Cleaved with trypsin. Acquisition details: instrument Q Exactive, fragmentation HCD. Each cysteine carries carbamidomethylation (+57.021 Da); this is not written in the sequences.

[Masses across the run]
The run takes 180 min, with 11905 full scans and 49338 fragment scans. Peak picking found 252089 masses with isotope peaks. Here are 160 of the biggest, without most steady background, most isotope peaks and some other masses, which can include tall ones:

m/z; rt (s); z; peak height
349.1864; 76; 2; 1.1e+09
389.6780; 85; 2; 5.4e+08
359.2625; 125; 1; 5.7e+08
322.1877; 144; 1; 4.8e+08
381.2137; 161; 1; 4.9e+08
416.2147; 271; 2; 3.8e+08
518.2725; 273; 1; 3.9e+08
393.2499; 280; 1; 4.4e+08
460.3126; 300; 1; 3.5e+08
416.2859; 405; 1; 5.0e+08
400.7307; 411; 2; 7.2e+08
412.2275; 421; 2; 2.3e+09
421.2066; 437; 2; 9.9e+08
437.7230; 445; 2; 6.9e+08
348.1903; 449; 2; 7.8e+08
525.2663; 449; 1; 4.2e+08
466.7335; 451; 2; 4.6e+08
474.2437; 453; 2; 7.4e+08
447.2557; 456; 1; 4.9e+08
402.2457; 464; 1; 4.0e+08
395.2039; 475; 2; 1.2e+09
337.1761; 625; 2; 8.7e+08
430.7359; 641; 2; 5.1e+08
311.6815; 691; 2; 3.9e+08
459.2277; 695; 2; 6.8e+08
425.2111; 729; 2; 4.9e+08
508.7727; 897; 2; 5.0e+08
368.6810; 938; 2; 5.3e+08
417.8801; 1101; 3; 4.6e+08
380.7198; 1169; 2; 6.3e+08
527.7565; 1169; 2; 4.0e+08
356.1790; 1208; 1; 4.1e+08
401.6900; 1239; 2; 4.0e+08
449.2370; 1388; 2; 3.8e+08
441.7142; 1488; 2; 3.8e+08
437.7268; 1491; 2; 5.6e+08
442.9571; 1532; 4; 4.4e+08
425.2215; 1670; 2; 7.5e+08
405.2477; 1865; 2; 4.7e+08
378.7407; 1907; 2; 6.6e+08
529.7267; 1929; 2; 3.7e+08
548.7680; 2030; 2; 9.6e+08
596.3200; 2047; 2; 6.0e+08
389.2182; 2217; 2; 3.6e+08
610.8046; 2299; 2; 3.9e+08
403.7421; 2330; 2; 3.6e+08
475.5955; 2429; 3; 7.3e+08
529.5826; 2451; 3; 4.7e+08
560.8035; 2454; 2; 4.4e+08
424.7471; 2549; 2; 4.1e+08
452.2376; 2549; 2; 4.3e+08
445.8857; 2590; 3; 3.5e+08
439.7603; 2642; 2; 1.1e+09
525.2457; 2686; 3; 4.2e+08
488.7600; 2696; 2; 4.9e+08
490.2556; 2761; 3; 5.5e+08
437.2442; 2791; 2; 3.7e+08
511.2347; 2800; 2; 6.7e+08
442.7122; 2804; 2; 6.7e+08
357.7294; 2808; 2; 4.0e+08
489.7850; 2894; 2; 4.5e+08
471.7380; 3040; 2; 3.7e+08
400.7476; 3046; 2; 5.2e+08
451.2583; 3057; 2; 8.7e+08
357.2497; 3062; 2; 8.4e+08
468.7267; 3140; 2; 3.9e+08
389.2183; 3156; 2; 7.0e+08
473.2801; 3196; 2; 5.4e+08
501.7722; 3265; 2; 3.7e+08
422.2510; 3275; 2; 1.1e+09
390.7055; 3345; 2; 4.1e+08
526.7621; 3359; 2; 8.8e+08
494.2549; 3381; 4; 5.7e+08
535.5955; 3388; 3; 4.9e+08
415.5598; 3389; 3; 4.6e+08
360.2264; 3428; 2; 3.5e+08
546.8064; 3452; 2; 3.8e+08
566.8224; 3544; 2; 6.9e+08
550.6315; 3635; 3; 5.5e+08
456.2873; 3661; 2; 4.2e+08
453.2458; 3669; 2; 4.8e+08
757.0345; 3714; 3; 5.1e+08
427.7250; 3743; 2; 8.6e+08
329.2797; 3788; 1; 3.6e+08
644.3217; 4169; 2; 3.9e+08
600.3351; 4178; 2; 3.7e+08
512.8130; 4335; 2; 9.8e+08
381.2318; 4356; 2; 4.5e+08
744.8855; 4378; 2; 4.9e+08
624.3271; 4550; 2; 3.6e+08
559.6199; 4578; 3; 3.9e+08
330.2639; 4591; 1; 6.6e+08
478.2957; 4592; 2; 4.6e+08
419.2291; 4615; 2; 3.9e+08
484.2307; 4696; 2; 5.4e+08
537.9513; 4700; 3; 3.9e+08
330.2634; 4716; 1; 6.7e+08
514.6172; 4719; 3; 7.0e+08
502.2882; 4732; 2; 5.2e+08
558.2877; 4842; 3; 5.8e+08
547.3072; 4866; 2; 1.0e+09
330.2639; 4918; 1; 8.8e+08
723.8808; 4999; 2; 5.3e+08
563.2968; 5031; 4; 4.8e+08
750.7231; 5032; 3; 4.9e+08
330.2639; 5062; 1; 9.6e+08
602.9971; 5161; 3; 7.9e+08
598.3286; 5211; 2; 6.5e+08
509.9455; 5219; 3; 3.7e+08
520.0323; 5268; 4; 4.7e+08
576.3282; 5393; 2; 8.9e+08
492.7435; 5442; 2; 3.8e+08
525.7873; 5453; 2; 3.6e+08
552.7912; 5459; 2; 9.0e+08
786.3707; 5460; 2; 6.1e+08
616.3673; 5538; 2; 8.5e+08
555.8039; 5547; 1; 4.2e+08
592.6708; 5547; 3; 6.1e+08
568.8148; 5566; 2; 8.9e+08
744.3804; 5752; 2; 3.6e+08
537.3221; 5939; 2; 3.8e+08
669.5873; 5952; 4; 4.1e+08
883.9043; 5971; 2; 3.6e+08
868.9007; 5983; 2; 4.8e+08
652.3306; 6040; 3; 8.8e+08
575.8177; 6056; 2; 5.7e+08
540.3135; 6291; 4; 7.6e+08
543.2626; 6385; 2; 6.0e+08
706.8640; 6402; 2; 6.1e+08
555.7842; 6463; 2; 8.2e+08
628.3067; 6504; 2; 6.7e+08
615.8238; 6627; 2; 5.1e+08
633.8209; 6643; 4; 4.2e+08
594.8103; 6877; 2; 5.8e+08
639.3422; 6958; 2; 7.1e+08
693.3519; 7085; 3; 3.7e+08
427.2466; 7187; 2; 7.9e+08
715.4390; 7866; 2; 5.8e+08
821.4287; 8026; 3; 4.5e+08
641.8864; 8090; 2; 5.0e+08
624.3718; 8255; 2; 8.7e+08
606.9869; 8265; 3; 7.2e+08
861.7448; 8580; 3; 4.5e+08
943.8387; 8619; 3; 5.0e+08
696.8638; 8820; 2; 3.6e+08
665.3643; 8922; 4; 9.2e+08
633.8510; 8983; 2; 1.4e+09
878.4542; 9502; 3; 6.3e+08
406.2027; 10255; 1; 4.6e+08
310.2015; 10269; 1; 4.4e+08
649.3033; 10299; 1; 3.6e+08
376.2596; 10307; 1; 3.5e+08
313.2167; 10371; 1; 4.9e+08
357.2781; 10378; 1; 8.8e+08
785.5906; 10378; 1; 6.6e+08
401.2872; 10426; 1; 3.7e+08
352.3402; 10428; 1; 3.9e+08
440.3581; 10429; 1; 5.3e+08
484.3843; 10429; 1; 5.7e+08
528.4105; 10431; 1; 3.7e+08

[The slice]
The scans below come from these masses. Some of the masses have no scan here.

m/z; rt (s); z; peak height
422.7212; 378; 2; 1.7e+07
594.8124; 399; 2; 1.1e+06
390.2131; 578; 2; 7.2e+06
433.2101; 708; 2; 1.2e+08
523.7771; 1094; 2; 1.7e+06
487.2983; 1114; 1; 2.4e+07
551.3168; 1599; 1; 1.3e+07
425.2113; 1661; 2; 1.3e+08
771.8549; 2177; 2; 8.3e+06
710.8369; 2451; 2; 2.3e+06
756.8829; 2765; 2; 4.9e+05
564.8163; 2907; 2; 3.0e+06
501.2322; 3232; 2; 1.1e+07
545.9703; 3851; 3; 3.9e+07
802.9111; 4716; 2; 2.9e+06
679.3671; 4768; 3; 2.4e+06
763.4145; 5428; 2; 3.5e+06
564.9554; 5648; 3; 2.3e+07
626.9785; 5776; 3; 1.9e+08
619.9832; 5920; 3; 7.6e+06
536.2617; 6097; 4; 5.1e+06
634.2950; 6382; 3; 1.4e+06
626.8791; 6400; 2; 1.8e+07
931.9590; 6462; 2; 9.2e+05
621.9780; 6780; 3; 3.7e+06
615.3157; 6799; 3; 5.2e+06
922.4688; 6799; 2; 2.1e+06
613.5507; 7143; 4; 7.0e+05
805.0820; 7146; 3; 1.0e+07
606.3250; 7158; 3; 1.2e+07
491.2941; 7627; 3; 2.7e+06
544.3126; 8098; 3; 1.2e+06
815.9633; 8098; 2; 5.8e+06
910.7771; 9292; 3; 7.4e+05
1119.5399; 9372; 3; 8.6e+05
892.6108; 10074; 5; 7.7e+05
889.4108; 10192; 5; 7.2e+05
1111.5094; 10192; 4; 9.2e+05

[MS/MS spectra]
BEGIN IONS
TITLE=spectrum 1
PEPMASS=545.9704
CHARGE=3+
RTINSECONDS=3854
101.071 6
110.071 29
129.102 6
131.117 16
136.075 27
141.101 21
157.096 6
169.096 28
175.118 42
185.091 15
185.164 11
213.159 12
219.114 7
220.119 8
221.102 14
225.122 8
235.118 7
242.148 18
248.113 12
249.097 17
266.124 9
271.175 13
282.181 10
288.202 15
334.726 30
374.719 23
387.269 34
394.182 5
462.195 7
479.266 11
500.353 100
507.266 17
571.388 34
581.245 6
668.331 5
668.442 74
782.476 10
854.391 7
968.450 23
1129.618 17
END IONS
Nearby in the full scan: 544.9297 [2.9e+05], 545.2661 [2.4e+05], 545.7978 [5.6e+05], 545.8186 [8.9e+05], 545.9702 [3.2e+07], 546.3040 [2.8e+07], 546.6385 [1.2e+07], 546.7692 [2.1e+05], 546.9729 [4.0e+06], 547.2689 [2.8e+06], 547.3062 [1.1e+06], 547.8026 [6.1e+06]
Assignment: IQQHPSYNPAIVLR
Conf.: confident, 99%
What each peak is:
500.353: y4
668.442: y6
175.118: y1
387.269: y3
571.388: y5
334.726: y6^2
110.071: immonium H
169.096: internal-PA
136.075: immonium Y
968.450: b8
141.101: internal-PA-CO
242.148: b2
507.266: b4
1129.618: y10
185.091: internal-PS
288.202: y2
271.175: y2-NH3
213.159: internal-IV
185.164: internal-IV-CO
479.266: a4
282.181: internal-PAI
782.476: y7
266.124: internal-QH
225.122: b2-NH3
235.118: internal-HP
462.195: internal-PSYN
157.096: internal-PS-CO
101.071: immonium Q
394.182: internal-QQH

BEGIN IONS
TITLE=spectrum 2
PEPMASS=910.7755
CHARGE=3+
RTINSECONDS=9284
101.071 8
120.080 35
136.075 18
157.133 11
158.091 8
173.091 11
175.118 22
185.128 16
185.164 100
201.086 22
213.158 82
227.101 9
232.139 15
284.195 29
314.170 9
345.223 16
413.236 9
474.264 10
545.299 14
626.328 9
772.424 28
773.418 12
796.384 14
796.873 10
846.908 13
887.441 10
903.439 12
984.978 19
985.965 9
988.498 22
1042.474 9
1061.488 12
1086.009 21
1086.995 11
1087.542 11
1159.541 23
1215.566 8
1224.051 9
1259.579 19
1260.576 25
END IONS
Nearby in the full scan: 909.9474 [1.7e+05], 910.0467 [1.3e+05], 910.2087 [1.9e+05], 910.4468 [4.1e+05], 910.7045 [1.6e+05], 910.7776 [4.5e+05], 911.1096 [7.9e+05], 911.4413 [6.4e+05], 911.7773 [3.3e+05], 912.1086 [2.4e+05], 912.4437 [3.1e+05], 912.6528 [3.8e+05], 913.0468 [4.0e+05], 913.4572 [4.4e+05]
Assignment: VLAEFSDYLTPEQQVTDNLAELGR plus a sodium ion in place of a proton (+21.982 Da), site not determined
Conf.: fairly confident, 90%
What each peak is:
185.164: a2
213.158: b2
120.080: immonium F
284.195: b3
772.424: y7
1159.541: y20^2
201.086: internal-AE
175.118: y1
988.498: y9
1086.009: y19^2
984.978: y17^2
1259.579: y22^2
136.075: immonium Y
345.223: y3
185.128: internal-LA
232.139: y2
545.299: y5
796.384: y14^2
846.908: y15^2
903.439: y16^2
173.091: internal-AE-CO
157.133: internal-LA-CO
474.264: y4
314.170: internal-LAE
1224.051: y21^2
413.236: b4
101.071: immonium Q
158.091: y1-NH3

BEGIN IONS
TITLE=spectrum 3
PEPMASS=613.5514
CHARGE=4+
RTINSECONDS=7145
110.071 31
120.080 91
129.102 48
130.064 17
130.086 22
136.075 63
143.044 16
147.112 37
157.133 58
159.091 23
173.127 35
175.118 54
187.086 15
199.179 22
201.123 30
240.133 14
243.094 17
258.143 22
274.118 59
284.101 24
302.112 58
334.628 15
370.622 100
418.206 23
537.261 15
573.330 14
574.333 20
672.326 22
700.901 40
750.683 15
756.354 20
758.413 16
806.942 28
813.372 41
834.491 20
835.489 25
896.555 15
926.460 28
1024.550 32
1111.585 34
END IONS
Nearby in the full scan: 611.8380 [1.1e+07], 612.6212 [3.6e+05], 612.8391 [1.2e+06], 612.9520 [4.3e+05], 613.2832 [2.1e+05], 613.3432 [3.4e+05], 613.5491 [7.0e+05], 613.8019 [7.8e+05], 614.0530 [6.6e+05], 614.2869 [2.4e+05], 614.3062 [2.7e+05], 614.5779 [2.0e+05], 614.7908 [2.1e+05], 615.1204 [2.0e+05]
Assignment: ALSEGEDVPDNFSRPEVLAVLR with a calcium ion in place of two protons (+37.947 Da); the site is not settled
Conf.: tentative, 40%
What each peak is:
120.080: immonium F
157.133: a2
175.118: y1
700.901: y12^2
806.942: y14^2
756.354: y20^3
758.413: y13^2
896.555: y8

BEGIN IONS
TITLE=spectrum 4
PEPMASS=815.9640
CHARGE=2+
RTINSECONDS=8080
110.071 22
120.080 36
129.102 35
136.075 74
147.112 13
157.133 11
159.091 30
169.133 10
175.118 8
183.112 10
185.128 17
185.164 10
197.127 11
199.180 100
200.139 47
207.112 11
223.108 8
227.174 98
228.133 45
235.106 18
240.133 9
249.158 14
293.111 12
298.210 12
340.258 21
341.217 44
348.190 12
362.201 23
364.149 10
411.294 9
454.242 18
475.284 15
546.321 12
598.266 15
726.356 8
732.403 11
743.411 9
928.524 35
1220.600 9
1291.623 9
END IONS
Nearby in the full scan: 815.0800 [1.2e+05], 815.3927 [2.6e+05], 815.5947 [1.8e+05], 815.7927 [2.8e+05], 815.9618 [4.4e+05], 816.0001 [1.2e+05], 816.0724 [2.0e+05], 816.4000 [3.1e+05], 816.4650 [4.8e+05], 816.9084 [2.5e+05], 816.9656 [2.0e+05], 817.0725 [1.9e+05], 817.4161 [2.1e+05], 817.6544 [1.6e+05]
Assignment: LIIAYEPVWAIGTGK
Conf.: confident, 99%
What each peak is:
199.180: a2
227.174: b2
136.075: immonium Y
928.524: y9
129.102: y1-H2O
159.091: immonium W
362.201: y4
340.258: b3
454.242: internal-PVWA
235.106: internal-AY
185.128: internal-IA
475.284: y5
147.112: y1
546.321: y6
293.111: internal-YE
298.210: internal-IIA
348.190: internal-IAY
157.133: internal-IA-CO
207.112: internal-AY-CO
732.403: y7
197.127: internal-PV
169.133: internal-PV-CO
364.149: internal-AYE
411.294: b4

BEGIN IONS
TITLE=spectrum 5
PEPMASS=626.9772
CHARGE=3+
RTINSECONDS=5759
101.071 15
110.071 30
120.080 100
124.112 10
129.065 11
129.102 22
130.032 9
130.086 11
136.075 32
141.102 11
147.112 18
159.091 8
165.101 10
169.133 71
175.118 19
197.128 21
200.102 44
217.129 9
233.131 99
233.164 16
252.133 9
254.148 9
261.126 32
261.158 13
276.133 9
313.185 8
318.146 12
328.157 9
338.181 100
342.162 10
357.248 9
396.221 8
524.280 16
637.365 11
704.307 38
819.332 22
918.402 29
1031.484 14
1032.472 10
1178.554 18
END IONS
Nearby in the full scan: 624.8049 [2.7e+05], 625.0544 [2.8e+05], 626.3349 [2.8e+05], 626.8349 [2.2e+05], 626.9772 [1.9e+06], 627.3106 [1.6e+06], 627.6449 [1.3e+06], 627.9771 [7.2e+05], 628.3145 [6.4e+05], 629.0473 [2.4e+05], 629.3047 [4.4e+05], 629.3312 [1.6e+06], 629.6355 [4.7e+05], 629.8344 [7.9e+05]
Assignment: M(ox)LGAAQIFIVDHNDYR
Conf.: confident, 99%
What each peak is:
338.181: y2
120.080: immonium F
233.131: a2
200.102: internal-AQ
704.307: y5
136.075: immonium Y
261.126: b2
110.071: immonium H
918.402: y7
819.332: y6
197.128: b2-CH4SO
175.118: y1
1178.554: y9
233.164: internal-IF-CO
524.280: b6-CH4SO
101.071: immonium Q
1031.484: y8
261.158: internal-IF
318.146: b3
637.365: b7-CH4SO
129.065: internal-GA
328.157: internal-GAAQ
254.148: b3-CH4SO
396.221: b5-CH4SO
313.185: internal-AQI

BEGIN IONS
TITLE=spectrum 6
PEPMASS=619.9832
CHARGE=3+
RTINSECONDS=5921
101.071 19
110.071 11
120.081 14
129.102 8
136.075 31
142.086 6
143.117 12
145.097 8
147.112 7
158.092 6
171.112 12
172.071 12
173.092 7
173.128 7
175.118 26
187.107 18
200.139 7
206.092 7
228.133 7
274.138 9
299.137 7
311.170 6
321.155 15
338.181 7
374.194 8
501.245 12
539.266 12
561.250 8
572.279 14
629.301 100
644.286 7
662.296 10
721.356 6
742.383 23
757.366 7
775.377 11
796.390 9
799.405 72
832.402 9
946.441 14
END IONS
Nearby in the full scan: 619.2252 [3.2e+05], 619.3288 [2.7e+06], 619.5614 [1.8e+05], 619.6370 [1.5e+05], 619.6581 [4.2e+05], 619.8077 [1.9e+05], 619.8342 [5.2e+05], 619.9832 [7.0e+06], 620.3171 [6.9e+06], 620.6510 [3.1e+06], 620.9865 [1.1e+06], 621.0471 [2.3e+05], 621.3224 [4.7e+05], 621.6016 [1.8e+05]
Assignment: ETSKDTIGNLGLGAYYR
Conf.: confident, 99%
What each peak is:
629.301: y5
799.405: y7
136.075: immonium Y
175.118: y1
742.383: y6
321.155: y2-NH3
946.441: b9
572.279: y4
172.071: internal-GN
171.112: internal-IG
143.117: internal-IG-CO
501.245: y3
775.377: b7
662.296: b6
832.402: b8
561.250: b5
338.181: y2
228.133: internal-NL
757.366: b7-H2O
644.286: b6-H2O
200.139: internal-NL-CO
158.092: y1-NH3

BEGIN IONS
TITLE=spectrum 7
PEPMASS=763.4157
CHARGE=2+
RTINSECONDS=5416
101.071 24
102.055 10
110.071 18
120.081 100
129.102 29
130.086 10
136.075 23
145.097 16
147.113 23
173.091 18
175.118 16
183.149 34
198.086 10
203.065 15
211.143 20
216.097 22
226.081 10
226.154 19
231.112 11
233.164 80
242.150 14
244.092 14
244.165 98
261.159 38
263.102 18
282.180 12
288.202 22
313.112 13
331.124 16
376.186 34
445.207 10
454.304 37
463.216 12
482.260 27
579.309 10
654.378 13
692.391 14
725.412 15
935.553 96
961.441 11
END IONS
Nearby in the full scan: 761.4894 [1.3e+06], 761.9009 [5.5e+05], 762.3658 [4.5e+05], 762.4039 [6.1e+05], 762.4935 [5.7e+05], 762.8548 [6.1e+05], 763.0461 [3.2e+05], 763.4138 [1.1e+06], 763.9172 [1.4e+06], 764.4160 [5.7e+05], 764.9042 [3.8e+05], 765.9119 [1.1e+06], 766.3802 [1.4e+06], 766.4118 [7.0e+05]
Assignment: LFDSQPIAAEPIPK
Conf.: confident, 99%
What each peak is:
120.081: immonium F
244.165: y2
935.553: y9
233.164: a2
261.159: b2
454.304: y4
376.186: b3
183.149: internal-PI-CO
129.102: y1-H2O
482.260: internal-PIAAE
101.071: immonium Q
147.113: y1
216.097: internal-SQ
211.143: internal-PI
226.154: y2-H2O
263.102: internal-FD
331.124: internal-DSQ
725.412: y7
203.065: internal-DS
313.112: internal-DSQ-H2O
654.378: y6
463.216: b4
282.180: internal-PIA
579.309: internal-PIAAEP
130.086: y1-NH3
445.207: b4-H2O
198.086: internal-SQ-H2O
102.055: immonium E

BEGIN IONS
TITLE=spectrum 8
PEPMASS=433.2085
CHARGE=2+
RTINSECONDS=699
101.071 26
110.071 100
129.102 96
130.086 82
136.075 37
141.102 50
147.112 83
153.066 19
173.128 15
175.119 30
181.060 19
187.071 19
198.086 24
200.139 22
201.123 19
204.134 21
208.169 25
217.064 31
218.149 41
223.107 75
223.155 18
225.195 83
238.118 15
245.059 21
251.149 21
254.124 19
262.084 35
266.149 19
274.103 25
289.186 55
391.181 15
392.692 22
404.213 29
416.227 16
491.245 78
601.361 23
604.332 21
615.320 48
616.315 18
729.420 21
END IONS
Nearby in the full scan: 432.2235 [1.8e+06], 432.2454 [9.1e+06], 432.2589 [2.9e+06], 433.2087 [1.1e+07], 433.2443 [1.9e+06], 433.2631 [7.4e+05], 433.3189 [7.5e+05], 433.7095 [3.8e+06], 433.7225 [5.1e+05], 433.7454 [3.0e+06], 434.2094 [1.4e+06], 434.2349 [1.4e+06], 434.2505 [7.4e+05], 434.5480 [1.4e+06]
Assignment: M(ox)NLSDAAK
Conf.: confident, 99%
What each peak is:
129.102: y1-H2O
147.112: y1
130.086: y1-NH3
491.245: y5
289.186: y3
218.149: y2
262.084: b2
404.213: y4
274.103: internal-SDA
198.086: b2-CH4SO
200.139: y2-H2O
245.059: b2-NH3
604.332: y6
201.123: y2-NH3

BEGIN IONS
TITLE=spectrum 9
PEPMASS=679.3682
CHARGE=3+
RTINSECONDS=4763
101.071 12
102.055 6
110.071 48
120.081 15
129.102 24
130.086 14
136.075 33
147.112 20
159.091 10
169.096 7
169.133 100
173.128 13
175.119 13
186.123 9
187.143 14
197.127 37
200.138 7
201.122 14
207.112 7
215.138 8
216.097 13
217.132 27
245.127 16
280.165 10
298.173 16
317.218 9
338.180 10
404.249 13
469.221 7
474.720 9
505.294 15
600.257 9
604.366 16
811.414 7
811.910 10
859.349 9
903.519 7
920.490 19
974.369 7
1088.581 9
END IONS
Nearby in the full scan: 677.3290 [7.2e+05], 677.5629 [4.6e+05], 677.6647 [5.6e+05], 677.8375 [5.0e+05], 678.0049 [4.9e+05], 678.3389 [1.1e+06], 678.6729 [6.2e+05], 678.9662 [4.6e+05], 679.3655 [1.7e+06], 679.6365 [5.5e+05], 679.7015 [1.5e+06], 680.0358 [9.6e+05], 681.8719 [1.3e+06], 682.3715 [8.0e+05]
Assignment: PVTVQGTHQGQWIVTSGLK
Conf.: fairly confident, 90%
What each peak is:
169.133: a2
110.071: immonium H
197.127: b2
129.102: y1-H2O
147.112: y1
920.490: y17^2
604.366: y6
298.173: b3
505.294: y5
130.086: y1-NH3
201.122: internal-VT
404.249: y4
173.128: internal-VT-CO
101.071: immonium Q
159.091: immonium W
280.165: b3-H2O
811.910: y15-NH3^2
317.218: y3
903.519: y8
811.414: y15-H2O^2

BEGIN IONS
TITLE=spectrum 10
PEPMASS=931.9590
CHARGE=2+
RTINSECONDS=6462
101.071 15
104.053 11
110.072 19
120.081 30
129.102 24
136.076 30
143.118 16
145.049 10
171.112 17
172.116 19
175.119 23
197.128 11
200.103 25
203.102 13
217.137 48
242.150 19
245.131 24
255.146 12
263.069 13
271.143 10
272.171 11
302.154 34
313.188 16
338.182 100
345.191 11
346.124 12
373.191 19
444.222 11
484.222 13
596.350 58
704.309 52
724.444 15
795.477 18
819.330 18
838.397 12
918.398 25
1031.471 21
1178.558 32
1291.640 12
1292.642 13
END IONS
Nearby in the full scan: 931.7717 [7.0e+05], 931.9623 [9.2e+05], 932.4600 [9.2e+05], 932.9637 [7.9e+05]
Relative to scan 5, the neutral mass is about 16.01 Da lighter. The peaks in common include scan 5's y1, y2, y5, y6, y7, y8 and y9.
Assignment: MLGAAQIFIVDHNDYR
Conf.: confident, 99%
What each peak is:
338.182: y2
704.309: y5
217.137: a2
302.154: b3
1178.558: y9
136.076: immonium Y
120.081: immonium F
200.103: internal-AQ
918.398: y7
245.131: b2
175.119: y1
1031.471: y8
242.150: internal-QI
373.191: b4
110.072: immonium H
819.330: y6
171.112: internal-LG
313.188: internal-AQI
143.118: internal-LG-CO
101.071: immonium Q
1292.642: y10 iso1
1291.640: y10
104.053: immonium M
444.222: b5

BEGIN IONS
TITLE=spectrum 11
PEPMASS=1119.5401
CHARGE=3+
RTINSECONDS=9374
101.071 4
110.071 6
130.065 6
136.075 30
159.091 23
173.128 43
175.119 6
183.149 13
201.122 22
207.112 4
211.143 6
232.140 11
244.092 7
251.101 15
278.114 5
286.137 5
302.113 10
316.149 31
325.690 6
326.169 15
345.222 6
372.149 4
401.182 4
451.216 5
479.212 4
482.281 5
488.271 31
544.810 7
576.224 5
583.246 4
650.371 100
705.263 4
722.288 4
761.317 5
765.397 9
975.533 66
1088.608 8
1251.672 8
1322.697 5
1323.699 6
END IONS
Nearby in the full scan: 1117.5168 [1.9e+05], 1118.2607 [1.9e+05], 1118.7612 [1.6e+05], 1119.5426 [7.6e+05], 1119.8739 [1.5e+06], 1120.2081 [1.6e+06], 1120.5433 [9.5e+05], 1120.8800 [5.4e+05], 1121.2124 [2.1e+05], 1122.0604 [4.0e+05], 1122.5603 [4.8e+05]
Assignment: SLDYNEKNAEATQGLWDVAYLPIDPAHIGR
Conf.: fairly confident, 90%
What each peak is:
650.371: y6
975.533: y9
173.128: a2
488.271: y9^2
316.149: b3
136.075: immonium Y
159.091: immonium W
201.122: b2
326.169: internal-PID
183.149: internal-LP-CO
232.140: y2
302.113: internal-WD
765.397: y7
1251.672: y11
1088.608: y10
544.810: y10^2
244.092: internal-NE
211.143: internal-LP
175.119: y1
110.071: immonium H
325.690: y6^2
345.222: y3
482.281: y4
286.137: internal-DVA
278.114: internal-YN
576.224: b5-NH3
451.216: a4
722.288: b6
401.182: internal-WDV
101.071: immonium Q
479.212: b4
705.263: b6-NH3

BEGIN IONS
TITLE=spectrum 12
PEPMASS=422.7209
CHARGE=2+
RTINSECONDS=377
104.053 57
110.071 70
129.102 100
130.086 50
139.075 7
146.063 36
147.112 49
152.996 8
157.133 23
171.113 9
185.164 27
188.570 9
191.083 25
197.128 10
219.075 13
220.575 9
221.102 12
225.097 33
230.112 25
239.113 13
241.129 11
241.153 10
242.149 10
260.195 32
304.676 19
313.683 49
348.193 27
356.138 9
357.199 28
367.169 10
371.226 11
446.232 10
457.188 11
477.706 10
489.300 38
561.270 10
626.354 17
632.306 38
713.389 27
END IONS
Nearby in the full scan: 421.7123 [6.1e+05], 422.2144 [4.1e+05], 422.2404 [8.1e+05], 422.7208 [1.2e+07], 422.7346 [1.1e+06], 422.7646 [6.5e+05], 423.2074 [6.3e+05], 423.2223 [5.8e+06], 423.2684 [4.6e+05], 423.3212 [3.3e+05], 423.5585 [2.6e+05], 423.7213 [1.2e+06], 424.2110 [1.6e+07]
Assignment: MSHTQLK
Conf.: confident, 99%
What each peak is:
129.102: y1-H2O
110.071: immonium H
104.053: immonium M
130.086: y1-NH3
147.112: y1
313.683: y5^2
489.300: y4
225.097: internal-SH
260.195: y2
357.199: y6^2
713.389: y6
348.193: y6-H2O^2
230.112: internal-TQ
191.083: a2
304.676: y5-H2O^2
626.354: y5
239.113: internal-HT
221.102: internal-HT-H2O
371.226: y3-NH3
457.188: b4
242.149: internal-QL
367.169: internal-HTQ
356.138: b3

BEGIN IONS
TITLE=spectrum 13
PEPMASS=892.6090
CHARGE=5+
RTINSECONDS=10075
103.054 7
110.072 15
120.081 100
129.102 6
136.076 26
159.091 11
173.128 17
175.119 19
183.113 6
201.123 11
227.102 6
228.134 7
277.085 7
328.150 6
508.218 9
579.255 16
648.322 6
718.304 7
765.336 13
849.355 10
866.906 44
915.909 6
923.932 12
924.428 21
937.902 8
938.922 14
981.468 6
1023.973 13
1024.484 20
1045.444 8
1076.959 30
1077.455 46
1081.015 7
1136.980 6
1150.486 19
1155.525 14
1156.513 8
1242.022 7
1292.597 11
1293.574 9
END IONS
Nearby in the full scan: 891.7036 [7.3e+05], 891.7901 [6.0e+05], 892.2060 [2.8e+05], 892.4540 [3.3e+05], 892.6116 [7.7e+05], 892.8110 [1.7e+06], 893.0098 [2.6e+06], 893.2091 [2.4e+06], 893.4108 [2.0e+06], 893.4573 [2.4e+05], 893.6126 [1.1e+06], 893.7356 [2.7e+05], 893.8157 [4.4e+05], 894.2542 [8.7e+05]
Assignment: M(ox)EPDRGFPQAASAHDTFYDFISLNPETLHNYLWAMSDR
Conf.: fairly confident, 90%
What each peak is:
120.081: immonium F
1077.455: b19^2 iso1
866.906: y14^2
1076.959: b19^2
136.076: immonium Y
924.428: y15^2 iso1
1150.486: b20^2
175.119: y1
173.128: internal-IS-CO
579.255: y5
110.072: immonium H
1155.525: y9
765.336: y6
923.932: y15^2
201.123: internal-IS
159.091: immonium W
849.355: b7
508.218: y4
937.902: b17^2
277.085: b2
1242.022: b22-NH3^2
228.134: internal-LN
718.304: b19^3
227.102: internal-EP
183.113: internal-IS-H2O
328.150: internal-PET

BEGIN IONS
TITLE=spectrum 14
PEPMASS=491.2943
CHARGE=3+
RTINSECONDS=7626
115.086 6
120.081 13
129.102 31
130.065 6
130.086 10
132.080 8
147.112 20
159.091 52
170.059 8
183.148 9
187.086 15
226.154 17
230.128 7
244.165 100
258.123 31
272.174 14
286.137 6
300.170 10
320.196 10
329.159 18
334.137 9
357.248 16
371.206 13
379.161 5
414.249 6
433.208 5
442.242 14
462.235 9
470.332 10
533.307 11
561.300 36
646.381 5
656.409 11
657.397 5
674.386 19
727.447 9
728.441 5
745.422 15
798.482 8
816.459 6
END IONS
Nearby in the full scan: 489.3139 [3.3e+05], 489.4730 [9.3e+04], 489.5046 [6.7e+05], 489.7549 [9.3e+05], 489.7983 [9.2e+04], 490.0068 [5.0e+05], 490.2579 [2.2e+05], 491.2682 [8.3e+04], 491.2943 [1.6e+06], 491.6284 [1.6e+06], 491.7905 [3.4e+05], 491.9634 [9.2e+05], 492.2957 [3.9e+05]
Assignment: KFGEVLAAWIIPK
Conf.: confident, 99%
What each peak is:
244.165: y2
159.091: immonium W
561.300: b5
129.102: y1-H2O
258.123: internal-AW
147.112: y1
674.386: b6
329.159: internal-AAW
226.154: y2-H2O
357.248: y3
745.422: b7
442.242: internal-LAAW
272.174: internal-WI-CO
120.081: immonium F
371.206: internal-AWI
656.409: y5
533.307: a5
320.196: y5-NH3^2
470.332: y4
300.170: internal-WI
130.086: y1-NH3
727.447: y6
334.137: internal-FGE
462.235: b4
798.482: y7
230.128: internal-AW-CO
816.459: b8
286.137: internal-GEV
433.208: internal-FGEV

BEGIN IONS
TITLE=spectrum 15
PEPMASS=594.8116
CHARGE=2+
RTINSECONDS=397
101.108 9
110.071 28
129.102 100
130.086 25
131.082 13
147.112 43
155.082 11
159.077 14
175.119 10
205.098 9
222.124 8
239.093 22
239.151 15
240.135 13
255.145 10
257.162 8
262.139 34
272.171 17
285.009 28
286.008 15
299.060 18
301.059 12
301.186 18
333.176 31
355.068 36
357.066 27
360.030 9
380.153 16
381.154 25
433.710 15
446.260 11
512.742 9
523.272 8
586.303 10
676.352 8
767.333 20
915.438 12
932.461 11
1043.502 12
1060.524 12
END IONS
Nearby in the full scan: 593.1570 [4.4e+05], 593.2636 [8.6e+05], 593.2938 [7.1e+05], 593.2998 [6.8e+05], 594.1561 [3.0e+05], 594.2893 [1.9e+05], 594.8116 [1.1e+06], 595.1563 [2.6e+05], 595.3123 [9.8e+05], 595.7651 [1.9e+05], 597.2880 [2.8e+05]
Assignment: KQEDIEGIEK
Conf.: fairly confident, 85%
What each peak is:
129.102: y1-H2O
147.112: y1
130.086: y1-NH3
239.151: b2-H2O
240.135: b2-NH3
1043.502: y9-NH3
915.438: y8-NH3
1060.524: y9
446.260: y4
932.461: y8
586.303: precursor-NH3^2
512.742: b9-H2O^2
101.108: a1
257.162: b2

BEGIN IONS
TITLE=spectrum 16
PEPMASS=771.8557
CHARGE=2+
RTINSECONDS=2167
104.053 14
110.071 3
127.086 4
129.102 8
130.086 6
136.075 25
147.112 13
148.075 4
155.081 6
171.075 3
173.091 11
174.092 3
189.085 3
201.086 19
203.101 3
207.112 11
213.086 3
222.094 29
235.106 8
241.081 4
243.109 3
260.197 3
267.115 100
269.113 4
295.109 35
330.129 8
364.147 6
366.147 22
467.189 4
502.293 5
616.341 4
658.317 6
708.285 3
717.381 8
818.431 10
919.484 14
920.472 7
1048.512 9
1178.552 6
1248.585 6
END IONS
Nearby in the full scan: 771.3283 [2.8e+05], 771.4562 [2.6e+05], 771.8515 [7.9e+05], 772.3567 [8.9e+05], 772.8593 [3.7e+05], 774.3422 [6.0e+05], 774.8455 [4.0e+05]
Assignment: MYAEETTTNNQIK
Conf.: confident, 99%
What each peak is:
267.115: a2
295.109: b2
136.075: immonium Y
366.147: b3
201.086: internal-AE
919.484: y8
104.053: immonium M
147.112: y1
173.091: internal-AE-CO
207.112: internal-YA-CO
818.431: y7
1048.512: y9
717.381: y6
235.106: internal-YA
129.102: y1-H2O
330.129: internal-AEE
1248.585: y11
130.086: y1-NH3
364.147: internal-YAE
502.293: y4
616.341: y5
260.197: y2
203.101: internal-TT
243.109: internal-NQ

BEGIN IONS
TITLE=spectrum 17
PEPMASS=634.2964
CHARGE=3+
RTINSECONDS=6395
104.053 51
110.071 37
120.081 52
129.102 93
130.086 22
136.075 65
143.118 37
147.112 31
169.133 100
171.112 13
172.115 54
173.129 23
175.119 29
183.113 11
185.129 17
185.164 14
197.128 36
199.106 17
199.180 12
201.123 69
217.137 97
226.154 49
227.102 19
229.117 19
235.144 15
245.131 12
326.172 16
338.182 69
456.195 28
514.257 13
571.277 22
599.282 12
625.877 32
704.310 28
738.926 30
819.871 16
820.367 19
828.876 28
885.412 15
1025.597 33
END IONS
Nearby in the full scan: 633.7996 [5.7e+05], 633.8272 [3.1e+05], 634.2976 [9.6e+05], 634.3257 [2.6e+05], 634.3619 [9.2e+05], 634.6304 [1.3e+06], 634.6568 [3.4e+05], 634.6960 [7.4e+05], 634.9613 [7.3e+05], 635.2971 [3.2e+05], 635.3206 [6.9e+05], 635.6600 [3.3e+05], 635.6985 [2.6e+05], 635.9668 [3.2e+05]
Assignment: MLGAAQIFIVDHNDYR + a potassium ion in place of a proton (+37.956 Da) (site open)
Conf.: tentative, 40%
What each peak is:
217.137: a2
338.182: y2
136.075: immonium Y
120.081: immonium F
104.053: immonium M
110.071: immonium H
175.119: y1
828.876: y14^2
704.310: y5
820.367: y14-NH3^2
819.871: y14-H2O^2
885.412: y15^2
245.131: b2

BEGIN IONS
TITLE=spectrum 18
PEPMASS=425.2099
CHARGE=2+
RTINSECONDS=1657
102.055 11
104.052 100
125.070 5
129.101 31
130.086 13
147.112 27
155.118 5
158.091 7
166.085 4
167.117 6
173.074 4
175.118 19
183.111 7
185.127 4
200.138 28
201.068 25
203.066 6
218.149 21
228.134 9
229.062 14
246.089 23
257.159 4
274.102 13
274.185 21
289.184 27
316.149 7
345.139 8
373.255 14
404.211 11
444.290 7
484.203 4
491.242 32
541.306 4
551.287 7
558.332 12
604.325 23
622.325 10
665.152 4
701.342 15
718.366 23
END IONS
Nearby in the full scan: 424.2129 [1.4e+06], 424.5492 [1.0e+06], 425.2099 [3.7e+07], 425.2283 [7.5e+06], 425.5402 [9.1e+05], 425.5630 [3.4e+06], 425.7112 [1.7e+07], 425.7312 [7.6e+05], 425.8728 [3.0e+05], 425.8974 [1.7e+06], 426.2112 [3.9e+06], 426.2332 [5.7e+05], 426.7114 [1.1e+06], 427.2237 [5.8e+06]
Compared with scan 8, the neutral mass is about 16.00 Da lighter. Recurring here: that scan's y1, y2, y3, y4, y5 and y6. Moved by the same mass: scan 8's b2 to 246.089.
Assignment: MNLSDAAK
Conf.: confident, 99%
What each peak is:
104.052: immonium M
491.242: y5
129.101: y1-H2O
200.138: y2-H2O
147.112: y1
289.184: y3
718.366: y7
604.325: y6
246.089: b2
218.149: y2
701.342: y7-NH3
229.062: b2-NH3
274.102: internal-SDA
130.086: y1-NH3
404.211: y4
228.134: internal-NL
345.139: internal-SDAA
316.149: internal-LSD
203.066: internal-SD

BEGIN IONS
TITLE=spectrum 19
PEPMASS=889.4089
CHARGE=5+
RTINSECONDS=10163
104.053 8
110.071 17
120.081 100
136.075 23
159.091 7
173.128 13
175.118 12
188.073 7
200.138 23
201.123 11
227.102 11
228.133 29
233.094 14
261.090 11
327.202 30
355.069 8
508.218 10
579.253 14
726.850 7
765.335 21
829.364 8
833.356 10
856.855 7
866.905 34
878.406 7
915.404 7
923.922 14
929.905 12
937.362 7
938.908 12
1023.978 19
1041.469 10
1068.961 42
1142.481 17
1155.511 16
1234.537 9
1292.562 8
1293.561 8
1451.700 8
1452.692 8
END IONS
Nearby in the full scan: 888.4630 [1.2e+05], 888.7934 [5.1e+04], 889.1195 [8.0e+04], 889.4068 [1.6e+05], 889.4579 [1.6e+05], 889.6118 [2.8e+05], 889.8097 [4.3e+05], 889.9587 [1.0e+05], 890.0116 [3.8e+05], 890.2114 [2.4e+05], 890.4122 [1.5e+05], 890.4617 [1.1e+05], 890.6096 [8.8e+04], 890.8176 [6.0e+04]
Compared with scan 13, this peptide measures about 16.00 Da lighter. Shared peaks include that scan's y1, y4, y5, y6, y9, y14^2 and y15^2. Moved by the same mass, divided by the ion's charge: that scan's b2 to 261.090, b7 to 833.356, b17^2 to 929.905, b19^2 to 1068.961, b20^2 to 1142.481.
Assignment: MEPDRGFPQAASAHDTFYDFISLNPETLHNYLWAMSDR
Conf.: fairly confident, 90%
What each peak is:
120.081: immonium F
1068.961: b19^2
866.905: y14^2
228.133: internal-LN
136.075: immonium Y
200.138: internal-LN-CO
765.335: y6
1023.978: y17^2
110.071: immonium H
1142.481: b20^2
1155.511: y9
923.922: y15^2
579.253: y5
233.094: a2
173.128: internal-IS-CO
175.118: y1
929.905: b17^2
227.102: internal-EP
201.123: internal-IS
261.090: b2
833.356: b7
508.218: y4
1041.469: y8
1293.561: y10 iso1
1292.562: y10
104.053: immonium M
878.406: y7
159.091: immonium W
915.404: y15-NH3^2

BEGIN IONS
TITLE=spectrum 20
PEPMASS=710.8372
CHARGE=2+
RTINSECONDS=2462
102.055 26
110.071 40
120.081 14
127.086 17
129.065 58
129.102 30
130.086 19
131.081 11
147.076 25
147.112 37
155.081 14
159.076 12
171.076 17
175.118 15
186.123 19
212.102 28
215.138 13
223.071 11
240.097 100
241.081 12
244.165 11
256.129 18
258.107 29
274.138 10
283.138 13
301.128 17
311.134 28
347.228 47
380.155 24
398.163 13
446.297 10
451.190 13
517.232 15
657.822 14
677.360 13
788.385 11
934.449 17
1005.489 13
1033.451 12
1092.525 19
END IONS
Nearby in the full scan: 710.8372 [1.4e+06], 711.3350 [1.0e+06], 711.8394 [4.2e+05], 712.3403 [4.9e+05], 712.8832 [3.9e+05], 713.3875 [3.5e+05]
Assignment: EQASAEQCAVSLK
Conf.: confident, 99%
What each peak is:
240.097: b2-H2O
347.228: y3
147.112: y1
129.102: y1-H2O
258.107: b2
311.134: b3-H2O
102.055: a1
1092.525: y10
130.086: y1-NH3
934.449: y8
1005.489: y9
398.163: b4-H2O
677.360: y6
241.081: b2-NH3
159.076: internal-AS
131.081: internal-AS-CO
788.385: y7-NH3
446.297: y4

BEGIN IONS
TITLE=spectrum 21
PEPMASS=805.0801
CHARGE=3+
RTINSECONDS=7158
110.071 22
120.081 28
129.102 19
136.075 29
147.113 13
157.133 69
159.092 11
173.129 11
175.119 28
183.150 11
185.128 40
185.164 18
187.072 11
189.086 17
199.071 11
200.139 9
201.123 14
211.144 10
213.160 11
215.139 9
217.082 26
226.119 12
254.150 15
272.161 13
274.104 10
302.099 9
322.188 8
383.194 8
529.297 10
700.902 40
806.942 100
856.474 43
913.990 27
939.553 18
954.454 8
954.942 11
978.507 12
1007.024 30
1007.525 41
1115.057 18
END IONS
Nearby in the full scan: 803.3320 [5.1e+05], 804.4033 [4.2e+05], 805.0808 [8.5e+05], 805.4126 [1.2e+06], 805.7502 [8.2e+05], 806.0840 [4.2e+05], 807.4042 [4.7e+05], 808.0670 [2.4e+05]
Assignment: ALSEGEDVPDNFSRPEVLAVLR
Conf.: fairly confident, 90%
What each peak is:
806.942: y14^2
157.133: a2
856.474: y15^2
1007.525: y18^2 iso1
185.128: b2
700.902: y12^2
1007.024: y18^2
120.081: immonium F
175.119: y1
913.990: y16^2
217.082: internal-SE
185.164: internal-VL-CO
1115.057: y20^2
189.086: internal-SE-CO
254.150: b3-H2O
201.123: internal-LS
272.161: b3
978.507: y17^2
173.129: internal-LS-CO
187.072: internal-EG
199.071: internal-SE-H2O
213.160: internal-VL
274.104: internal-SEG
302.099: internal-GED
383.194: b4-H2O

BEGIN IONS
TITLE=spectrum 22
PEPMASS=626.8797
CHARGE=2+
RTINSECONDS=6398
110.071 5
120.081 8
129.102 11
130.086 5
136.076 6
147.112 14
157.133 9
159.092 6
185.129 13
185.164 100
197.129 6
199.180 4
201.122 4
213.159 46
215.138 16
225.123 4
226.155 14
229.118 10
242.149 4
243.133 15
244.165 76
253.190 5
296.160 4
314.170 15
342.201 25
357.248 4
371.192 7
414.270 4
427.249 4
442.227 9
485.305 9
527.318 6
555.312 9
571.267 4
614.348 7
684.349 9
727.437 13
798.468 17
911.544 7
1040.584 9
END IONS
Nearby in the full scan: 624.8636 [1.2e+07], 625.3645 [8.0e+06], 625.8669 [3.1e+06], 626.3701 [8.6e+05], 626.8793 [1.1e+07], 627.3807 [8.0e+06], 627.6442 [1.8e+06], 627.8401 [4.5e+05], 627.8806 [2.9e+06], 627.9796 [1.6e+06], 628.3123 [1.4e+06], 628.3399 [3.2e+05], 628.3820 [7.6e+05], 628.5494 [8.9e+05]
Assignment: LVELALEAGIPK
Conf.: confident, 99%
What each peak is:
185.164: a2
244.165: y2
213.159: b2
342.201: b3
798.468: y8
215.138: internal-EL-CO
243.133: internal-EL
314.170: internal-ELA
147.112: y1
226.155: y2-H2O
727.437: y7
185.129: internal-LA
129.102: y1-H2O
229.118: internal-VE
157.133: internal-LA-CO
485.305: y5
371.192: internal-LEAG
614.348: y6
911.544: y9
130.086: y1-NH3
414.270: y4
296.160: internal-ELA-H2O
201.122: internal-VE-CO
242.149: internal-AGI
357.248: y3
225.123: internal-EL-H2O

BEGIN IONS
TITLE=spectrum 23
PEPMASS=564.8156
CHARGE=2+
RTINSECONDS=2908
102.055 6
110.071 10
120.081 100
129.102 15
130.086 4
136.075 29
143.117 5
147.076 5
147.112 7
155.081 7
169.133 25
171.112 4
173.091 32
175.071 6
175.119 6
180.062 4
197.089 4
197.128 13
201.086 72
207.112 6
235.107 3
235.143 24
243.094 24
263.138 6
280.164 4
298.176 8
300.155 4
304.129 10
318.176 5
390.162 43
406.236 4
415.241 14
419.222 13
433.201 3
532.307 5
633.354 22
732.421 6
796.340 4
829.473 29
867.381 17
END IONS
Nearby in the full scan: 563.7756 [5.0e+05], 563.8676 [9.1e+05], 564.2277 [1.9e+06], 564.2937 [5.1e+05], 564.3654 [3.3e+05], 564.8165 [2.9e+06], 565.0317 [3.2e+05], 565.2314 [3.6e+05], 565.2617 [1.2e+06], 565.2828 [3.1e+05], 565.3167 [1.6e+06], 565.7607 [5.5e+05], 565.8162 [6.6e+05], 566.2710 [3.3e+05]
Assignment: AEVPVTITGNK
Conf.: confident, 99%
What each peak is:
201.086: b2
173.091: a2
829.473: y8
633.354: y6
129.102: y1-H2O
415.241: y8^2
419.222: y4
298.176: internal-PVT
147.112: y1
102.055: immonium E
732.421: y7
532.307: y5
318.176: y3
130.086: y1-NH3
280.164: internal-PVT-H2O
406.236: y8-H2O^2
300.155: b3

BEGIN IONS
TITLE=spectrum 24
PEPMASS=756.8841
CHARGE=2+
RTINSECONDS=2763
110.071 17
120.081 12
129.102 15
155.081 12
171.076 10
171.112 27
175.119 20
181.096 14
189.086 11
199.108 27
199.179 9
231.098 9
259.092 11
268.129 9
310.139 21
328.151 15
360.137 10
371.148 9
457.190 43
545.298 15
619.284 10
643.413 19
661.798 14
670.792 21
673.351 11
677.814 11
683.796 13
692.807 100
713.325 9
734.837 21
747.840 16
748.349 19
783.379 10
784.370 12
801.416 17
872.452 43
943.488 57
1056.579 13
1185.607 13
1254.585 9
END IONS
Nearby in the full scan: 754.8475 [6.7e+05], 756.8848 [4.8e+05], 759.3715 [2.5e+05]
Assignment: PTEEIAAQQGEIAR
Conf.: confident, 99%
What each peak is:
943.488: y9
872.452: y8
457.190: b4
171.112: a2
199.108: b2
310.139: b3-H2O
175.119: y1
801.416: y7
545.298: y5
328.151: b3
181.096: b2-H2O
1056.579: y10
1185.607: y11
673.351: y6
259.092: internal-EE
360.137: internal-TEE
231.098: internal-TE

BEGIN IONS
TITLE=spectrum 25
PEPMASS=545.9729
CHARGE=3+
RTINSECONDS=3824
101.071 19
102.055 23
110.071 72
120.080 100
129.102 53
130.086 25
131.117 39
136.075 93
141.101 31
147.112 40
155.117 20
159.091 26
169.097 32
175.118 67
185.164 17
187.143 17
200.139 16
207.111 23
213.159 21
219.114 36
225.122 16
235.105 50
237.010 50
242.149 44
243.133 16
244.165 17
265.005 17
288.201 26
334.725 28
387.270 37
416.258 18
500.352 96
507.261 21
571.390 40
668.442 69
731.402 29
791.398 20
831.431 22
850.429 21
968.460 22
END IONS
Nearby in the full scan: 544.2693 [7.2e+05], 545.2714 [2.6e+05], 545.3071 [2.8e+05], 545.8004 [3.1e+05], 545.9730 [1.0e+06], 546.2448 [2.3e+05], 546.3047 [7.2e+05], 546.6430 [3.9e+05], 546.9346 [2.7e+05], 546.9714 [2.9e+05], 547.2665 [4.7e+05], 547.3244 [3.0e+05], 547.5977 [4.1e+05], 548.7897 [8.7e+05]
Same precursor as scan 1. Shared peaks include that scan's b8, y1, y2, y3, y4, y5, y6 and y6^2.
Assignment: IQQHPSYNPAIVLR
Conf.: confident, 99%
What each peak is:
500.352: y4
136.075: immonium Y
110.071: immonium H
668.442: y6
175.118: y1
242.149: b2
571.390: y5
387.270: y3
169.097: internal-PA
141.101: internal-PA-CO
334.725: y6^2
288.201: y2
968.460: b8
213.159: internal-IV
507.261: b4
101.071: immonium Q
185.164: internal-IV-CO
225.122: b2-NH3

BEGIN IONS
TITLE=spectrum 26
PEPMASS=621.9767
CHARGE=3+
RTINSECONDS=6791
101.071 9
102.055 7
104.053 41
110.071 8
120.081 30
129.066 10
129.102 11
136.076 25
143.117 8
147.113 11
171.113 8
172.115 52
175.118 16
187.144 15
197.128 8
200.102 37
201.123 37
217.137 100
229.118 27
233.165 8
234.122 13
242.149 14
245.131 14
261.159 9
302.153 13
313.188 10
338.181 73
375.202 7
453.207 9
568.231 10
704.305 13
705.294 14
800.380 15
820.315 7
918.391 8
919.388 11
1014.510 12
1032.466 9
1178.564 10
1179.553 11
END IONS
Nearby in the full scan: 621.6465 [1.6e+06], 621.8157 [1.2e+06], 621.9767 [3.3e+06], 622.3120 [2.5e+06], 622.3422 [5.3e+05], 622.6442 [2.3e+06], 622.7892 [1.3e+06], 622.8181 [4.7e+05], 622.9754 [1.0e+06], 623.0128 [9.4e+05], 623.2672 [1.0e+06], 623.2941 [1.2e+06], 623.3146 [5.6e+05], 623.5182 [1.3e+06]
Relative to scan 10, the neutral mass is about 1.00 Da heavier. Recurring here: scan 10's b2, b3, y1 and y2. Moved by the same mass: that scan's y6 to 820.315, y7 to 919.388, y8 to 1032.466, y9 to 1179.553.
Assignment: MLGAAQIFIVDHN(deam)DYR
Conf.: confident, 98%
What each peak is:
217.137: a2
338.181: y2
104.053: immonium M
200.102: internal-AQ
120.081: immonium F
136.076: immonium Y
175.118: y1
245.131: b2
242.149: internal-QI
705.294: y5
302.153: b3
1179.553: y9
919.388: y7
313.188: internal-AQI
129.066: internal-GA
568.231: y4
101.071: immonium Q
261.159: internal-IF
1032.466: y8
453.207: y3
171.113: internal-LG
143.117: internal-LG-CO
233.165: internal-IF-CO
110.071: immonium H
820.315: y6

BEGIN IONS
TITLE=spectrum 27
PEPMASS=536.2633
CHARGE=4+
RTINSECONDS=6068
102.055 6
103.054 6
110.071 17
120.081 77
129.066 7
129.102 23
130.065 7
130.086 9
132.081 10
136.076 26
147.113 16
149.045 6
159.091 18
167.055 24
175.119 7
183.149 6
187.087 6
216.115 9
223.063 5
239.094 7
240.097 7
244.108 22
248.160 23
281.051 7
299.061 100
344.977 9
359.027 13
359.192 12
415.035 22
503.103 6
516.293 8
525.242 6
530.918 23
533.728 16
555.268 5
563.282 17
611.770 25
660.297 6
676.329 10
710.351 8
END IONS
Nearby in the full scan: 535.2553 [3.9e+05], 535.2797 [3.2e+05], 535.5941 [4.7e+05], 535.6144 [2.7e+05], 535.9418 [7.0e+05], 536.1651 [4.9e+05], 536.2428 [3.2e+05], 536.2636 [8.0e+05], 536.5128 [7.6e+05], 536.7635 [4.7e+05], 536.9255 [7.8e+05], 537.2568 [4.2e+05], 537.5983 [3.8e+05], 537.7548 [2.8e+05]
Assignment: QSIEYTNKYNFYIDNTK at M+1
Conf.: doubtful, 25%
Other possibilities: TKEM(ox)MDNLSKVESSLADPK at M+3 (doubtful, 10%); TKEMM(ox)DNLSKVESSLADPK at M+3 (doubtful, 10%)
What each peak is, assuming the first:
120.081: immonium F
136.076: immonium Y
248.160: y2
129.102: y1-H2O
147.113: y1
130.086: y1-NH3
710.351: y11^2
102.055: immonium E
555.268: b9-H2O^2

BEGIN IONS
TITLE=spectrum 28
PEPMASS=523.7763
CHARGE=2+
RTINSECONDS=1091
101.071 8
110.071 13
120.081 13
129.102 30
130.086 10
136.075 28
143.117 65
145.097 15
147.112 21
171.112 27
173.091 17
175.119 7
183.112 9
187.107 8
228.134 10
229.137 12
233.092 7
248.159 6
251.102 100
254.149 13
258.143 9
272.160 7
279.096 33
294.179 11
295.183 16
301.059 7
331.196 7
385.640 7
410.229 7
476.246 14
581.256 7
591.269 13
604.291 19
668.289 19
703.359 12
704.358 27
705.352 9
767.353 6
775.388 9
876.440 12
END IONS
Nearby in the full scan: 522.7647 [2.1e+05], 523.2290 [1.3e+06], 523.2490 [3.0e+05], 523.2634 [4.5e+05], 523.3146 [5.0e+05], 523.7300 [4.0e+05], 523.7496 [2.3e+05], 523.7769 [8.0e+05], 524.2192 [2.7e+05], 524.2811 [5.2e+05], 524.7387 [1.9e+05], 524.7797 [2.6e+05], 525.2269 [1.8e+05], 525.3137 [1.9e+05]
Assignment: AVTALDSNQK
Conf.: confident, 99%
What each peak is:
143.117: a2
129.102: y1-H2O
704.358: y6
171.112: b2
147.112: y1
476.246: y4
591.269: y5
254.149: b3-H2O
876.440: y8
130.086: y1-NH3
775.388: y7
258.143: y2-NH3
101.071: immonium Q
272.160: b3

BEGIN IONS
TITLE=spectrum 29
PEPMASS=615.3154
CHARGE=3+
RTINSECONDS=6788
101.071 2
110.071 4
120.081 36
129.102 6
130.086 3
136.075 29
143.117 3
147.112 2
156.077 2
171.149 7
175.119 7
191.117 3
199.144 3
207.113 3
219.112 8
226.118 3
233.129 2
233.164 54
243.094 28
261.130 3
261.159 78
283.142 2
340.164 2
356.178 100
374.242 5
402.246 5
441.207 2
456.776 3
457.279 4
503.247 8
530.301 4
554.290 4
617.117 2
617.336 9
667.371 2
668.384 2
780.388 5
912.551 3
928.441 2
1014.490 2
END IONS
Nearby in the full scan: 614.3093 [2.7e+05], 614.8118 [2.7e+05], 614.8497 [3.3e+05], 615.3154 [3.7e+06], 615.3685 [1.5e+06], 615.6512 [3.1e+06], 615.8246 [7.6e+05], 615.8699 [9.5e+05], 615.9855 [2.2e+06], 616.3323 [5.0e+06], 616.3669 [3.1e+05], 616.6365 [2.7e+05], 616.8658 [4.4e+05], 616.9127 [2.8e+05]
Assignment: PQNTLLYSFYSQGAVR
Conf.: confident, 99%
What each peak is:
120.081: immonium F
136.075: immonium Y
617.336: y6
175.119: y1
780.388: y7
402.246: y4
530.301: y5
554.290: b5
226.118: b2
340.164: b3
441.207: b4
101.071: immonium Q
667.371: b6
1014.490: y9

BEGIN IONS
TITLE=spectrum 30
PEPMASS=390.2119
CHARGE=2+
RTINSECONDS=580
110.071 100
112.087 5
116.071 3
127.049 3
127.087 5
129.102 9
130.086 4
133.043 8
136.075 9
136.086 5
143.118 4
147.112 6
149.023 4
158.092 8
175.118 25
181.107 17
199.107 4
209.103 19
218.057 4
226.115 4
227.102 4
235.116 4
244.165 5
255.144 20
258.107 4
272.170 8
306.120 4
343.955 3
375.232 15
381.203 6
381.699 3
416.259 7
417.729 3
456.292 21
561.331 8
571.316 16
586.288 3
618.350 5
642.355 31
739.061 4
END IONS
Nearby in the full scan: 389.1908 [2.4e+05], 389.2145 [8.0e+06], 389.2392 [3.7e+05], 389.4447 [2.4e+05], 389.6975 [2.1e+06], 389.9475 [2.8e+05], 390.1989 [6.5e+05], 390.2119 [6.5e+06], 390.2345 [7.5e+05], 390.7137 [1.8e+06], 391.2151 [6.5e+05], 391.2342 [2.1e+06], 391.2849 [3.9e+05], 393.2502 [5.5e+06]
Assignment: HADAIPR
Conf.: fairly confident, 90%
What each peak is:
110.071: immonium H
642.355: y6
175.118: y1
456.292: y4
255.144: y2-NH3
209.103: b2
181.107: a2
571.316: y5
158.092: y1-NH3
272.170: y2
381.203: precursor-H2O^2
112.087: immonium R-NH3
306.120: b3-H2O
258.107: internal-ADA
381.699: precursor-NH3^2

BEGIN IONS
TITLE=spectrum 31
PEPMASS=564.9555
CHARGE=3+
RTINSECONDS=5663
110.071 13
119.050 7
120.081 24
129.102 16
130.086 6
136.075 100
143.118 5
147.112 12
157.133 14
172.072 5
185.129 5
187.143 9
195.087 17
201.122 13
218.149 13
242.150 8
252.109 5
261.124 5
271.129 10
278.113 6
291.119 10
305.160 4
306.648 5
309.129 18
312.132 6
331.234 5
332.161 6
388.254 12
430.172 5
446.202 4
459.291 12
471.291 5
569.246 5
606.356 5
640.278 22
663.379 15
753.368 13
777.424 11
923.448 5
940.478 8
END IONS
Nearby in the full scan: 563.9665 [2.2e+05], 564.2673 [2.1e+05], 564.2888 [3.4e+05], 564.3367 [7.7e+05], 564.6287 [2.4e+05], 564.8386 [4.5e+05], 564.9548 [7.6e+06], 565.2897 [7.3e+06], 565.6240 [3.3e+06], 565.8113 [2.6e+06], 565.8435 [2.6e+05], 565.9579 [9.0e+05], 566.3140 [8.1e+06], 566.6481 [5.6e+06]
Assignment: none found

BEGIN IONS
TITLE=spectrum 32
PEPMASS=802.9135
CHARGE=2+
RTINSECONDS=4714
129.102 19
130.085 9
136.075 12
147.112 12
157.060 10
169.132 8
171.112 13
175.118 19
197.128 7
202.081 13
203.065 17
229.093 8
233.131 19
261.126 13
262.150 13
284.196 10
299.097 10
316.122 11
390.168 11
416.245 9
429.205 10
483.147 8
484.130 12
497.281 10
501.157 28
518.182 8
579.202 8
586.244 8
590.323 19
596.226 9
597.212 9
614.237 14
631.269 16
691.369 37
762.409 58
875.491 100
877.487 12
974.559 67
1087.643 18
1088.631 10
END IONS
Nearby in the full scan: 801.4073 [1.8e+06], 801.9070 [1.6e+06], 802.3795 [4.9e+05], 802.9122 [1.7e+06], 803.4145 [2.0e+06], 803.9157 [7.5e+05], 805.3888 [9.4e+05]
Assignment: SDSNNLVLATSQISR
Conf.: confident, 99%
What each peak is:
875.491: y8
974.559: y9
762.409: y7
691.369: y6
501.157: b5-NH3
175.118: y1
590.323: y5
1087.643: y10
203.065: b2
631.269: b6
614.237: b6-NH3
262.150: y2
202.081: internal-SN
316.122: internal-SNN
429.205: internal-SNNL
284.196: internal-VLA
518.182: b5
229.093: internal-NN

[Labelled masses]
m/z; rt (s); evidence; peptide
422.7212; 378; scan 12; MSHTQLK
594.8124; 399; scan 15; KQEDIEGIEK
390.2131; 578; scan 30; HADAIPR
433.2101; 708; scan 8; M(ox)NLSDAAK
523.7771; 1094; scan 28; AVTALDSNQK
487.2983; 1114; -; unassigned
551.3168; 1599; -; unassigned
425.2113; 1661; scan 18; MNLSDAAK
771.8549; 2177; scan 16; MYAEETTTNNQIK
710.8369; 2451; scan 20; EQASAEQCAVSLK
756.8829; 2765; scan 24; PTEEIAAQQGEIAR
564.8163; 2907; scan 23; AEVPVTITGNK
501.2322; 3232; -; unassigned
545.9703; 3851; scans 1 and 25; IQQHPSYNPAIVLR
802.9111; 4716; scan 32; SDSNNLVLATSQISR
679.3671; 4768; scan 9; PVTVQGTHQGQWIVTSGLK
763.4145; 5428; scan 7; LFDSQPIAAEPIPK
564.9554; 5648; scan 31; unassigned
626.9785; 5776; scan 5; M(ox)LGAAQIFIVDHNDYR
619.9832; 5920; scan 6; ETSKDTIGNLGLGAYYR
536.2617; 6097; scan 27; QSIEYTNKYNFYIDNTK at M+1 (only a guess)
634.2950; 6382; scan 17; MLGAAQIFIVDHNDYR and a potassium ion in place of a proton (+37.956 Da), position not fixed by the fragments (only a guess)
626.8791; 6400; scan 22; LVELALEAGIPK
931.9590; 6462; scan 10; MLGAAQIFIVDHNDYR
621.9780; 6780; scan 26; MLGAAQIFIVDHN(deam)DYR
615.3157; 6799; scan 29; PQNTLLYSFYSQGAVR
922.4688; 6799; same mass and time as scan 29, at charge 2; PQNTLLYSFYSQGAVR
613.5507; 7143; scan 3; ALSEGEDVPDNFSRPEVLAVLR with a calcium ion in place of two protons (+37.947 Da) (unlocalised) (only a guess)
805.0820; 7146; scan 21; ALSEGEDVPDNFSRPEVLAVLR
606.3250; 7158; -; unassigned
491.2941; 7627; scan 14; KFGEVLAAWIIPK
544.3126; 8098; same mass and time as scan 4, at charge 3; LIIAYEPVWAIGTGK
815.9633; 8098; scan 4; LIIAYEPVWAIGTGK
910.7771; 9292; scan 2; VLAEFSDYLTPEQQVTDNLAELGR with a sodium ion in place of a proton (+21.982 Da); the site is not settled
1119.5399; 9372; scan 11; SLDYNEKNAEATQGLWDVAYLPIDPAHIGR
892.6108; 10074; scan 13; M(ox)EPDRGFPQAASAHDTFYDFISLNPETLHNYLWAMSDR
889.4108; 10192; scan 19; MEPDRGFPQAASAHDTFYDFISLNPETLHNYLWAMSDR
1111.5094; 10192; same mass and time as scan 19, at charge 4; MEPDRGFPQAASAHDTFYDFISLNPETLHNYLWAMSDR